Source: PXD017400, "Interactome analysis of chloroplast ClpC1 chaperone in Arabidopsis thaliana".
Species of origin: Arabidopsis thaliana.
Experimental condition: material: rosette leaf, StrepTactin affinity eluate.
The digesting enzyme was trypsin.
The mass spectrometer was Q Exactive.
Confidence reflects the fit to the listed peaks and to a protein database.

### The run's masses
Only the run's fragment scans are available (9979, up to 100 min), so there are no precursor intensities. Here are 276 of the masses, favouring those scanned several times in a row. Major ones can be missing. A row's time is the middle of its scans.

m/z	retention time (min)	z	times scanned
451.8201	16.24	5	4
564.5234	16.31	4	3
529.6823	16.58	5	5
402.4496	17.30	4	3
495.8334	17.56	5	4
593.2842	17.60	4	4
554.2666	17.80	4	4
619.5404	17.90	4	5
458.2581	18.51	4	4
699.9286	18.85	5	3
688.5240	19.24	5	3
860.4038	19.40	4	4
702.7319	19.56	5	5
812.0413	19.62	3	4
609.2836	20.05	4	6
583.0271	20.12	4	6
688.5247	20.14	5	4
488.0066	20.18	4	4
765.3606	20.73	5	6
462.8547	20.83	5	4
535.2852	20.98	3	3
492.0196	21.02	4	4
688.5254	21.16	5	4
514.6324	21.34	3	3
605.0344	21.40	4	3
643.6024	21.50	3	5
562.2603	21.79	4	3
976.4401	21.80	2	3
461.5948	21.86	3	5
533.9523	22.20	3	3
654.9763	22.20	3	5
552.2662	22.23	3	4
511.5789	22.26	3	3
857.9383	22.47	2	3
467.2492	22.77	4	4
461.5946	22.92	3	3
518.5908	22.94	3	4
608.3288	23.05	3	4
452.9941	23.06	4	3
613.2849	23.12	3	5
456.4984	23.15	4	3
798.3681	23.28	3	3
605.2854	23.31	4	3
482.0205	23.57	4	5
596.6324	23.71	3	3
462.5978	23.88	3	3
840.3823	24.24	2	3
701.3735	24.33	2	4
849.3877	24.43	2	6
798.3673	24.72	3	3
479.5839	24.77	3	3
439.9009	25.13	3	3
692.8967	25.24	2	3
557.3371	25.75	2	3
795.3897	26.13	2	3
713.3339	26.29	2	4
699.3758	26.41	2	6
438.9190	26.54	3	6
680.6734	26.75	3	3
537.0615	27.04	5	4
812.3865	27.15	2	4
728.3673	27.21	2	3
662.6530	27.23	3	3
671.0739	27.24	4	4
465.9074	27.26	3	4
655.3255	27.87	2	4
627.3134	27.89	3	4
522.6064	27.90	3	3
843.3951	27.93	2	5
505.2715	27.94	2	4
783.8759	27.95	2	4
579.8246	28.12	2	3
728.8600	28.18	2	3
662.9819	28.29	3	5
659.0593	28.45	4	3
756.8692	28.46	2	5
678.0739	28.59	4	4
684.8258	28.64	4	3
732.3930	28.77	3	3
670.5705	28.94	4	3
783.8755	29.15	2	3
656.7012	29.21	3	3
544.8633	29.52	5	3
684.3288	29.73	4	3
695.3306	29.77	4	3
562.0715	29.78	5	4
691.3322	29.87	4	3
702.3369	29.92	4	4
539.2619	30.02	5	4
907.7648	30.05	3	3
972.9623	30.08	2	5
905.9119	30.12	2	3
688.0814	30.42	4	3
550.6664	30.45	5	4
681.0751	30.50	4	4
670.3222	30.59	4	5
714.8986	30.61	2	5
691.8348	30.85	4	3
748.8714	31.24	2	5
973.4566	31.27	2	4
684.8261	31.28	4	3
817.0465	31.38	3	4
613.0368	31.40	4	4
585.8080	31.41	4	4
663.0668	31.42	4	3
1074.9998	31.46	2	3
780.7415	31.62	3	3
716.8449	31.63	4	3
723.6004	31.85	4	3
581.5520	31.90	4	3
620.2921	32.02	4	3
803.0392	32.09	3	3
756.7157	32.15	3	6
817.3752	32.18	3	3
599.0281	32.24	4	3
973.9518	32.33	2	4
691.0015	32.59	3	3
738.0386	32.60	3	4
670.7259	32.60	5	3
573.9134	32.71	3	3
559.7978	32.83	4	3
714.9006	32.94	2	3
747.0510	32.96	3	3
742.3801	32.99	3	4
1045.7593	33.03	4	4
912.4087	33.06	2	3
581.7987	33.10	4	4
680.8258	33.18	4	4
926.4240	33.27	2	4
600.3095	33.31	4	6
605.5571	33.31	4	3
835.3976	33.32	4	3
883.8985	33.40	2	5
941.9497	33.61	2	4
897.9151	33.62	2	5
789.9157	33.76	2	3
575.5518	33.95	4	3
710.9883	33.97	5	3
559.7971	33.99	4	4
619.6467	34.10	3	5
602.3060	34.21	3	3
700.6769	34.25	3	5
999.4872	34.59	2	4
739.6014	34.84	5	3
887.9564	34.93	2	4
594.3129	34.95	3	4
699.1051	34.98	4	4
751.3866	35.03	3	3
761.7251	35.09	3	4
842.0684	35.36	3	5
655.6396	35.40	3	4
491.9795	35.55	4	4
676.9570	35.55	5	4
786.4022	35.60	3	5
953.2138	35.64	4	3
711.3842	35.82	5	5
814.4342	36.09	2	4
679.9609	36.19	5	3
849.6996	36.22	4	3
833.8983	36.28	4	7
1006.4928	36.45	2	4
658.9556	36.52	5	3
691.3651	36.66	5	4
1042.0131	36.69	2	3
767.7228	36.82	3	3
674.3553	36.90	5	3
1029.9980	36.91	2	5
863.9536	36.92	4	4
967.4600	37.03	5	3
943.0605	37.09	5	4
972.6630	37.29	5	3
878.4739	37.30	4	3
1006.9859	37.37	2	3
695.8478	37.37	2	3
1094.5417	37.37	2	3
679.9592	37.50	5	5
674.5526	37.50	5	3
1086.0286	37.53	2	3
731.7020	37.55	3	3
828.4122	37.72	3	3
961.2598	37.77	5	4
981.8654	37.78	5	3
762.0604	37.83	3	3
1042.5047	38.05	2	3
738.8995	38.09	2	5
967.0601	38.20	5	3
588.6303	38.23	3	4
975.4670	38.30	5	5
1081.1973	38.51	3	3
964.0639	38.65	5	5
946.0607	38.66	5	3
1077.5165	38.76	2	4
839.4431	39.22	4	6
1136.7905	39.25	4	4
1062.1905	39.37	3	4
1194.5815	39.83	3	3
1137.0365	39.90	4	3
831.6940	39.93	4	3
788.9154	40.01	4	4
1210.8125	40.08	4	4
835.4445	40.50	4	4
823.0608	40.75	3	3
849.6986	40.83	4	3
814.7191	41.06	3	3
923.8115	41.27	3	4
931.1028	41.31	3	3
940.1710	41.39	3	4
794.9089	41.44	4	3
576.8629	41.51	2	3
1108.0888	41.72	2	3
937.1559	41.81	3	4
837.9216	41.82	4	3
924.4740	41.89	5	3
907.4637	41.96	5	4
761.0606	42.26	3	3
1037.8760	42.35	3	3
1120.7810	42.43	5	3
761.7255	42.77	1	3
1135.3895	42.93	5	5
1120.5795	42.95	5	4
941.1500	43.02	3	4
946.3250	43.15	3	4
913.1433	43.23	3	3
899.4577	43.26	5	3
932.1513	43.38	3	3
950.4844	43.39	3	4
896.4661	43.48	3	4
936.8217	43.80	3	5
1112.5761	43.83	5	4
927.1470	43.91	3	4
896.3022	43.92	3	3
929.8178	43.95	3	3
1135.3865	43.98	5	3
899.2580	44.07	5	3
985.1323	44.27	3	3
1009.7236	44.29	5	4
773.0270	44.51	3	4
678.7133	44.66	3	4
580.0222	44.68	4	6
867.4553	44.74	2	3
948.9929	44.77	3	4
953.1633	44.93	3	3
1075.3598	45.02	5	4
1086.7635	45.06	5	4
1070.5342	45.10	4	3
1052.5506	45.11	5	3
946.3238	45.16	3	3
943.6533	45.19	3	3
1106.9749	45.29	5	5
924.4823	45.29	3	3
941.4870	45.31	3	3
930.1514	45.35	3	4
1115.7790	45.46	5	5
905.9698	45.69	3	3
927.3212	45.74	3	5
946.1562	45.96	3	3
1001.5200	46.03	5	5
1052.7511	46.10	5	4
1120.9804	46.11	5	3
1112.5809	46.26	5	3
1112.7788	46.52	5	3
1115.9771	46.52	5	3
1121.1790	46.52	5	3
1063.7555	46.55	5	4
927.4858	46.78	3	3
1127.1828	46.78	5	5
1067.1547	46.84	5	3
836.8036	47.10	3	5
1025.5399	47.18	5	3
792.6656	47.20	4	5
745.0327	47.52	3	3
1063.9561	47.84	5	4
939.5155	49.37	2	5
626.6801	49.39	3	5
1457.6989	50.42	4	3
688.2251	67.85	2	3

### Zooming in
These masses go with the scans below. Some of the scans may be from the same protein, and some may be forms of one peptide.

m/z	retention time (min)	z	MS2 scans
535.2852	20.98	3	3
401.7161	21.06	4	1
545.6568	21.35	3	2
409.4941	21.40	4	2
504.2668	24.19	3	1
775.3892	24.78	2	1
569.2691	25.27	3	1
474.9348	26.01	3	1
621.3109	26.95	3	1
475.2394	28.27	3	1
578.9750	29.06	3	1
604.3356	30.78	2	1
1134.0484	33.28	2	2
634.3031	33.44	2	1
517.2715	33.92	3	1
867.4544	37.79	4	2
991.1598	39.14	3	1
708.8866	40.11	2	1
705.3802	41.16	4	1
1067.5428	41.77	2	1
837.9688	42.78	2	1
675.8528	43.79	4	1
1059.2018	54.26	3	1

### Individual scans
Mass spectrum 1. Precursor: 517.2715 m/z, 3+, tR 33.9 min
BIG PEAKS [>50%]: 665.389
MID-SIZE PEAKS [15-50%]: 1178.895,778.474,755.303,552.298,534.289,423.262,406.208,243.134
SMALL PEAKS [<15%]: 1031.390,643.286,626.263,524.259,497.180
Match: SANQQNEILEYLK (90%)
Fragment annotation: 665.389 -> y5, 778.474 -> y6, 423.262 -> y3, 243.134 -> int. EI, 755.303 -> b7-NH3, 534.289 -> y4-H2O, 643.286 -> b6

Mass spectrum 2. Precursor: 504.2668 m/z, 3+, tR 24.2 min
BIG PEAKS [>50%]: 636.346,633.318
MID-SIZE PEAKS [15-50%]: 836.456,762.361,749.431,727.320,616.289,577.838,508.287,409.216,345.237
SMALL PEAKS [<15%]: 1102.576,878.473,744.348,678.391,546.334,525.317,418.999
Match: SALHVQLEQC[Carbamidomethyl]GLR (90%)
Fragment annotation: 633.318 -> y5, 636.346 -> b6, 749.431 -> b7, 508.287 -> b5, 616.289 -> y5-NH3, 762.361 -> y6, 409.216 -> b4, 1102.576 -> y9, 744.348 -> y6-H2O, 878.473 -> b8

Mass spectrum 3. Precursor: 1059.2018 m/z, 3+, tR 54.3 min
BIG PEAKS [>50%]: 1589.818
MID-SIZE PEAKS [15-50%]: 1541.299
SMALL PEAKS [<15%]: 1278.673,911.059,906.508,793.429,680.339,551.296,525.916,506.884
Match: ASENGPDLSIFVGDLAPDVSDAVLLETFAGR (60%)
Fragment annotation: 1589.818 -> y15, 1278.673 -> y12, 680.339 -> y6, 793.429 -> y7, 906.508 -> y8, 551.296 -> y5

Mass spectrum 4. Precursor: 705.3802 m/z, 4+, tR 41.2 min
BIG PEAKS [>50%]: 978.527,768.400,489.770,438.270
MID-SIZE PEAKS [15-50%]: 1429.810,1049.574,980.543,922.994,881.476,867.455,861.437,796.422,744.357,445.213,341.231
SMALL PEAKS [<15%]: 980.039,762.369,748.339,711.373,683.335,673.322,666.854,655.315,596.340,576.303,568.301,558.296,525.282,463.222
Match: EYGLIDAVIDDGKPGLIAPIGDGTPPPK (90%)
Fragment annotation: 768.400 -> y8, 978.527 -> y10, 438.270 -> y4, 489.770 -> y10++, 1429.810 -> y15, 881.476 -> y9, 861.437 -> b8, 922.994 -> y19++, 445.213 -> b4-H2O, 744.357 -> b7-H2O, 1049.574 -> y11, 558.296 -> b5-H2O, 673.322 -> b6-H2O, 762.369 -> b7, 463.222 -> b4, 596.340 -> y6, 711.373 -> y7, 525.282 -> y11++, 576.303 -> b5

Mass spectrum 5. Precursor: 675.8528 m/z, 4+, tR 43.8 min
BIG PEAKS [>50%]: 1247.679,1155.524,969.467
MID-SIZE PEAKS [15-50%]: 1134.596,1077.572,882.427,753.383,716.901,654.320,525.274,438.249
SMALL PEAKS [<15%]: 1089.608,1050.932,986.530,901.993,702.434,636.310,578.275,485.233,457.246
Match: AGGIGEVM[Oxidation]PAHILLGIWSEVESPGHK (90%)
Fragment annotation: 969.467 -> y9, 1155.524 -> y10, 654.320 -> y6, 882.427 -> y8, 438.249 -> y4, 753.383 -> y7, 525.274 -> y5, 578.275 -> y10++, 636.310 -> y6-H2O, 485.233 -> b6

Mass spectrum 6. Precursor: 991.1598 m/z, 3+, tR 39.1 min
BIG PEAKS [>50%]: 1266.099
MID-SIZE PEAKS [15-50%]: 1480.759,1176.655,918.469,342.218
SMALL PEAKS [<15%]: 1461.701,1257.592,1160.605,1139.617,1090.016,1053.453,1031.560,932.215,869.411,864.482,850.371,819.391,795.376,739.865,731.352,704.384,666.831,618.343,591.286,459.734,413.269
Match: LLDVPLQGHTEEC[Carbamidomethyl]PDQFQFVSAVVDK (60%)
Fragment annotation: 1266.099 -> y22++, 618.343 -> y6, 795.376 -> b14++, 1139.617 -> y10, 864.482 -> y8, 666.831 -> b12++, 1257.592 -> y22-NH3++

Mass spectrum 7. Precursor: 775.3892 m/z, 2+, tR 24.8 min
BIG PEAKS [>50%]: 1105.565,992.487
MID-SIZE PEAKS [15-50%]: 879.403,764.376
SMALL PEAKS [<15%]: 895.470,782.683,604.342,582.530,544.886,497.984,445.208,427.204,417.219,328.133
Match: SGSGGVILDC[Carbamidomethyl]GTAVTR (90%)
Fragment annotation: 1105.565 -> y10, 992.487 -> y9, 879.403 -> y8, 764.376 -> y7, 445.208 -> b6, 604.342 -> y6

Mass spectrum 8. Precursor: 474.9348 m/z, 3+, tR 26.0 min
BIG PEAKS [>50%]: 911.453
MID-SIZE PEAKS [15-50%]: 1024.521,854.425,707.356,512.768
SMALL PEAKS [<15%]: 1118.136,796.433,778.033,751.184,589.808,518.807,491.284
Match: ILATLGFTDEKSK (90%)
Fragment annotation: 911.453 -> y8, 707.356 -> y6, 512.768 -> y9++, 1024.521 -> y9, 854.425 -> y7, 589.808 -> y11-H2O++, 491.284 -> y4

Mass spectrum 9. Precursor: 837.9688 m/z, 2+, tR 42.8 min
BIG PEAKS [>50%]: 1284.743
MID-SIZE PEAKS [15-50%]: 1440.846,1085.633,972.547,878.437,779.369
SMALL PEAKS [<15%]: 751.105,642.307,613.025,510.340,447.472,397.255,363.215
Match: YAGVGAAIEYAVLHLK (90%)
Fragment annotation: 1284.743 -> y12, 1085.633 -> y9, 972.547 -> y8, 510.340 -> y4, 397.255 -> y3

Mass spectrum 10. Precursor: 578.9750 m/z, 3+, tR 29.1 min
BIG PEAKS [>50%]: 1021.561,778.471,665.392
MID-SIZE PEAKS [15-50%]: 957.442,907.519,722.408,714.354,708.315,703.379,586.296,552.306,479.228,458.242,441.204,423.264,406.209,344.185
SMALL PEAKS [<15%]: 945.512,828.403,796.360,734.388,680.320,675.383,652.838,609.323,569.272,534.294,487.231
Match: [Carbamidomethyl]-KSANQQNEILEYLK (45%); alternatively K[Carbamidomethyl]SANQQNEILEYLK (30%)
Localization is not certain.
Fragment annotation, assuming the first: 665.392 -> y5, 778.471 -> y6, 1021.561 -> y8, 586.296 -> b5, 458.242 -> b4, 552.306 -> y4, 423.264 -> y3, 479.228 -> b8++, 907.519 -> y7, 714.354 -> b6, 957.442 -> b8, 441.204 -> b4-NH3, 828.403 -> b7, 569.272 -> b5-NH3, 534.294 -> y4-H2O

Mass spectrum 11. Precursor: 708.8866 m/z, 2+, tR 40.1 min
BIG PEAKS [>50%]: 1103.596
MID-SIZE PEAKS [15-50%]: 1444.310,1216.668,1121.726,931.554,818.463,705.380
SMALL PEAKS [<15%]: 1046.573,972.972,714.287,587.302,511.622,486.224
Match: AEIGDLITQLESK (99%)
Fragment annotation: 1103.596 -> y10, 705.380 -> y6, 1216.668 -> y11, 818.463 -> y7, 931.554 -> y8, 1046.573 -> y9, 587.302 -> y5-NH3, 486.224 -> b5

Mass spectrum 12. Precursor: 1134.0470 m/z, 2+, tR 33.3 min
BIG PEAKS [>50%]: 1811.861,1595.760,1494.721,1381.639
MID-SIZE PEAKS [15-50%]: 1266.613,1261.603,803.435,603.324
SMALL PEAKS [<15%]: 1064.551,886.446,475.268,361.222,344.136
Match: VDEISQTIDSDNFTVQNSVR (90%)
Fragment annotation: 1381.639 -> y12, 1494.721 -> y13, 1595.760 -> y14, 1266.613 -> y11, 603.324 -> y5, 803.435 -> y7, 1064.551 -> y9, 475.268 -> y4, 886.446 -> b8, 361.222 -> y3

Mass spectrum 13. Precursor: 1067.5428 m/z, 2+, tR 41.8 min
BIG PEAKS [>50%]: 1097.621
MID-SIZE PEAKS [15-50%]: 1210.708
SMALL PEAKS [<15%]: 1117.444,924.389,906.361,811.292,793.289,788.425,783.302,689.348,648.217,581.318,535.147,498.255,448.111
Match: ISC[Carbamidomethyl]DGDYLLPVIVGDAAVEK (90%)
Fragment annotation: 1097.621 -> y11, 1210.708 -> y12, 689.348 -> y7, 924.389 -> b8, 906.361 -> b8-H2O, 448.111 -> int. C[Carbamidomethyl]DGD, 793.289 -> b7-H2O, 811.292 -> b7, 788.425 -> y8, 783.302 -> a7

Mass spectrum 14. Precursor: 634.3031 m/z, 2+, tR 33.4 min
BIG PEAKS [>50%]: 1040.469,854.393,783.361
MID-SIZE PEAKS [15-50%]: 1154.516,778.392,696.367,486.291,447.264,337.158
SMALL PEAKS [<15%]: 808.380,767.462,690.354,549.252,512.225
Match: LNWASFS[Formyl]TGEK (30%); alternatively INWASFS[Formyl]TGEK (30%); alternatively LNWASFST[Formyl]GEK (25%)
Fragment annotation, assuming the first: 783.361 -> y7, 854.393 -> y8, 1040.469 -> y9, 1154.516 -> y10, 549.252 -> y5, 512.225 -> y9-NH3++

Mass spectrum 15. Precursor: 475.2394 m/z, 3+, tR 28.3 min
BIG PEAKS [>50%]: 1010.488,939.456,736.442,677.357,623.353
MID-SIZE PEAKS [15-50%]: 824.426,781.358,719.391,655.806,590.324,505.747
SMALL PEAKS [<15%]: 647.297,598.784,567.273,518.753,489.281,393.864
Match: LNWAS[Formyl]FSTGEKR (45%); alternatively INWAS[Formyl]FSTGEKR (45%)
These differ only by I and L, which have the same mass.
Fragment annotation, assuming the first: 939.456 -> y8, 1010.488 -> y9, 677.357 -> y6, 505.747 -> y9++, 590.324 -> y5, 824.426 -> y7, 655.806 -> y11++, 489.281 -> y4, 647.297 -> y11-NH3++, 598.784 -> y10++

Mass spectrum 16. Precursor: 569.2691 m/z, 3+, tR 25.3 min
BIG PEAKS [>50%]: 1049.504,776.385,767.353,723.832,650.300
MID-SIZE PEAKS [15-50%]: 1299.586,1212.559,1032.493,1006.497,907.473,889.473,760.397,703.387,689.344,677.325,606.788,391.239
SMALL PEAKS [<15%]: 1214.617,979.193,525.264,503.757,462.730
Match: ATSFSYC[Carbamidomethyl]LVDRDSGK (99%)
Fragment annotation: 767.353 -> y13++, 723.832 -> y12++, 650.300 -> y11++, 776.385 -> y7, 1049.504 -> y9, 889.473 -> y8, 606.788 -> y10++, 1212.559 -> y10, 1299.586 -> y11, 677.325 -> y6, 1032.493 -> y9-NH3, 525.264 -> y9++

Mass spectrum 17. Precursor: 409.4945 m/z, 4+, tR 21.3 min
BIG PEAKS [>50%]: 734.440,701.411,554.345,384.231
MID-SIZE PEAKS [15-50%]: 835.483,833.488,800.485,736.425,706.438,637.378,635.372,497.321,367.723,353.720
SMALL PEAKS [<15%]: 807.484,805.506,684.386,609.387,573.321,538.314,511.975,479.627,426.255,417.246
Match: TPLRPGGGVVFGPRPK (90%)
Fragment annotation: 701.411 -> y6, 554.345 -> y5, 384.231 -> y15++++, 497.321 -> y4, 736.425 -> b15-NH3++, 800.485 -> y7, 835.483 -> b9, 479.627 -> y14+++, 511.975 -> y15+++, 684.386 -> y6-NH3, 807.484 -> a9

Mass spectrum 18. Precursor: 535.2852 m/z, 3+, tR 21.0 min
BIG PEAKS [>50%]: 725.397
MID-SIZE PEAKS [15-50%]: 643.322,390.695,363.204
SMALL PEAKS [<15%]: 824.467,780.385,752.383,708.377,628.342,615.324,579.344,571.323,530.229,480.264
Match: YHASAIHVPGPEVAR (90%)
Fragment annotation: 725.397 -> y7, 643.322 -> b6, 390.695 -> b7++, 363.204 -> y7++, 628.342 -> y6, 780.385 -> b7, 824.467 -> y8, 571.323 -> y5, 615.324 -> a6, 752.383 -> a7, 708.377 -> y7-NH3

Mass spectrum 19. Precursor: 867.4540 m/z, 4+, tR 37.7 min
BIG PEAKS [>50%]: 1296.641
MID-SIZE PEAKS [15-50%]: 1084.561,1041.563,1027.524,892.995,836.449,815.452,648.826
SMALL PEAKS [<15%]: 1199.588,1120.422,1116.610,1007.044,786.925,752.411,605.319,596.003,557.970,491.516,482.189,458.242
Match: IGYGGRPQSAKPVFNVILDSAPDGPDPLSEELK (90%)
Fragment annotation: 1296.641 -> y12, 836.449 -> b16++, 892.995 -> b17++, 648.826 -> y12++, 815.452 -> y7, 1084.561 -> y10, 1027.524 -> y9, 1041.563 -> b20-H2O++, 1199.588 -> y11, 786.925 -> b15++, 557.970 -> b16+++, 1007.044 -> b19++, 605.319 -> y5, 458.242 -> int. PVFN, 482.189 -> int. PDGPD

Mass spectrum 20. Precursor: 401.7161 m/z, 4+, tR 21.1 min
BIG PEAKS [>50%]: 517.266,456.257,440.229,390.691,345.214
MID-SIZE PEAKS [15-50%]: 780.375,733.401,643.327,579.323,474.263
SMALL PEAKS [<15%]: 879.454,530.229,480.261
Same neutral mass as scan 18, at another charge and at about the same time. Shared peaks include that scan's b6, b7 and b7++.
Match: YHASAIHVPGPEVAR (90%)
Fragment annotation: 517.266 -> b10++, 390.691 -> b7++, 456.257 -> y4-H2O, 440.229 -> b8++, 474.263 -> y4, 643.327 -> b6, 780.375 -> b7, 879.454 -> b8, 530.229 -> b5

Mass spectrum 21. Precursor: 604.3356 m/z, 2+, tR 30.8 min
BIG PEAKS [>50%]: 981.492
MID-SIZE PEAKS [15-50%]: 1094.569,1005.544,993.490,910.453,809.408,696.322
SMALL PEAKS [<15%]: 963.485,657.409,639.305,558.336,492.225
Compared with scan 8, the neutral mass is about 215.13 Da lighter. Shifted by that mass: scan 8's y6 to 492.225 (y4 here), y7 to 639.305 (y5 here), y8 to 696.322 (y6 here), y9 to 809.408 (y7 here).
Match: ILATLGFTDEK (99%)
Fragment annotation: 981.492 -> y9, 696.322 -> y6, 910.453 -> y8, 809.408 -> y7, 1094.569 -> y10, 963.485 -> y9-H2O, 492.225 -> y4, 639.305 -> y5

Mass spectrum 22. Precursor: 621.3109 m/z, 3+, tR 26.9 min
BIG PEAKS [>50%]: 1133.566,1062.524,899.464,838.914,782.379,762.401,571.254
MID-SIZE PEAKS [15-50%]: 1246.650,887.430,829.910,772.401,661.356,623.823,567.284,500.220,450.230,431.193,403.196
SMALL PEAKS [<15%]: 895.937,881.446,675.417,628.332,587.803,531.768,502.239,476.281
Match: ANLN[Ammonia-loss]GYLAYHTGQSLEK (70%)
Fragment annotation: 782.379 -> y14++, 838.914 -> y15++, 1133.566 -> y10, 899.464 -> y8, 1062.524 -> y9, 762.401 -> y7, 623.823 -> y11++, 887.430 -> y16-NH3++, 567.284 -> y10++, 661.356 -> y6, 1246.650 -> y11, 431.193 -> int. LN[Ammonia-loss]GY, 450.230 -> y8++, 829.910 -> y15-H2O++, 531.768 -> y9++, 895.937 -> y16++, 881.446 -> y8-H2O

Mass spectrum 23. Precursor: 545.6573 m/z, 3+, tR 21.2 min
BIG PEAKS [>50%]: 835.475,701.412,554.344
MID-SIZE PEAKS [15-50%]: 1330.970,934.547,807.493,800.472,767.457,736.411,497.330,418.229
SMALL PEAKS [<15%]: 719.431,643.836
The same neutral mass as scan 17, at another charge and at about the same time. Recurring here: that scan's b9, y5, y6 and y7.
Match: TPLRPGGGVVFGPRPK (90%)
Fragment annotation: 701.412 -> y6, 554.344 -> y5, 835.475 -> b9, 767.457 -> y15++, 934.547 -> b10, 736.411 -> b8, 800.472 -> y7

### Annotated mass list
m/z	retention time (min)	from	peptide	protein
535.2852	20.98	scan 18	YHASAIHVPGPEVAR	NIT1
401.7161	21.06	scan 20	YHASAIHVPGPEVAR	NIT1
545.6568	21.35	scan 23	TPLRPGGGVVFGPRPK	RPL4
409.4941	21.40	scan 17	TPLRPGGGVVFGPRPK	RPL4
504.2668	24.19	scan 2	SALHVQLEQC[Carbamidomethyl]GLR	GLUTRBP
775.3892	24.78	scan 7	SGSGGVILDC[Carbamidomethyl]GTAVTR	ASPG1
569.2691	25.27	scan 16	ATSFSYC[Carbamidomethyl]LVDRDSGK	ASPG1
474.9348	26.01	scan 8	ILATLGFTDEKSK	CLPT2
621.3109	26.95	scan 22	ANLN[Ammonia-loss]GYLAYHTGQSLEK (uncertain)	CLPP5, if the peptide is right
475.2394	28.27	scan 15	LNWAS[Formyl]FSTGEKR (I or L uncertain)	RBP47A (or a close relative)
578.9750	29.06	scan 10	[Carbamidomethyl]-KSANQQNEILEYLK (only a guess)	F24D7.19, if the peptide is right
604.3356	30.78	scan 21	ILATLGFTDEK	CLPT2
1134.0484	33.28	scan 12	VDEISQTIDSDNFTVQNSVR	PAP2
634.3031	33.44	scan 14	LNWASFS[Formyl]TGEK (site uncertain)	RBP47A (or a close relative)
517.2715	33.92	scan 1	SANQQNEILEYLK	F24D7.19
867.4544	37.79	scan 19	IGYGGRPQSAKPVFNVILDSAPDGPDPLSEELK	Wound-responsive family protein (Q8GWL4)
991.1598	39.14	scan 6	LLDVPLQGHTEEC[Carbamidomethyl]PDQFQFVSAVVDK (uncertain)	Wound-responsive family protein (Q8GWL4), if the peptide is right
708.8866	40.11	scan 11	AEIGDLITQLESK	PAP2
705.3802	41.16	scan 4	EYGLIDAVIDDGKPGLIAPIGDGTPPPK	CLPP3
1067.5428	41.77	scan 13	ISC[Carbamidomethyl]DGDYLLPVIVGDAAVEK	Wound-responsive family protein (Q8GWL4)
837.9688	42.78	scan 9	YAGVGAAIEYAVLHLK	BCA2
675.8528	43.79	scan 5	AGGIGEVM[Oxidation]PAHILLGIWSEVESPGHK	CLPT2
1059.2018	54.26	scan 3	ASENGPDLSIFVGDLAPDVSDAVLLETFAGR (uncertain)	RBP47A, if the peptide is right

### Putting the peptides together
- Scans 5, 8 and 21: 3 peptides of ATP-dependent Clp protease ATP-binding subunit CLPT2, chloroplastic (CLPT2, Q8GW78). These scans cover residues 189-227 of its 241 residues.
- Scans 7 and 16: 2 peptides of Protein ASPARTIC PROTEASE IN GUARD CELL 1 (ASPG1, Q9LS40). These scans cover residues 301-315 and 371-386 of its 500 residues.
- Scans 11 and 12: 2 peptides of Probable plastid-lipid-associated protein 2, chloroplastic (PAP2, O49629). These scans cover residues 109-121 and 162-181 of its 310 residues.
- Scans 13 and 19: 2 peptides of Wound-responsive family protein (At5g66050, Q8GWL4). These scans cover residues 150-169 and 262-294 of its 340 residues. Scan 6 may belong here too.
- Scans 14 and 15: 2 peptides of Polyadenylate-binding protein RBP47A (RBP47A, F4I3B3). These scans cover residues 194-205 of its 445 residues. Each could also come from a close relative. Scan 3 may belong here too.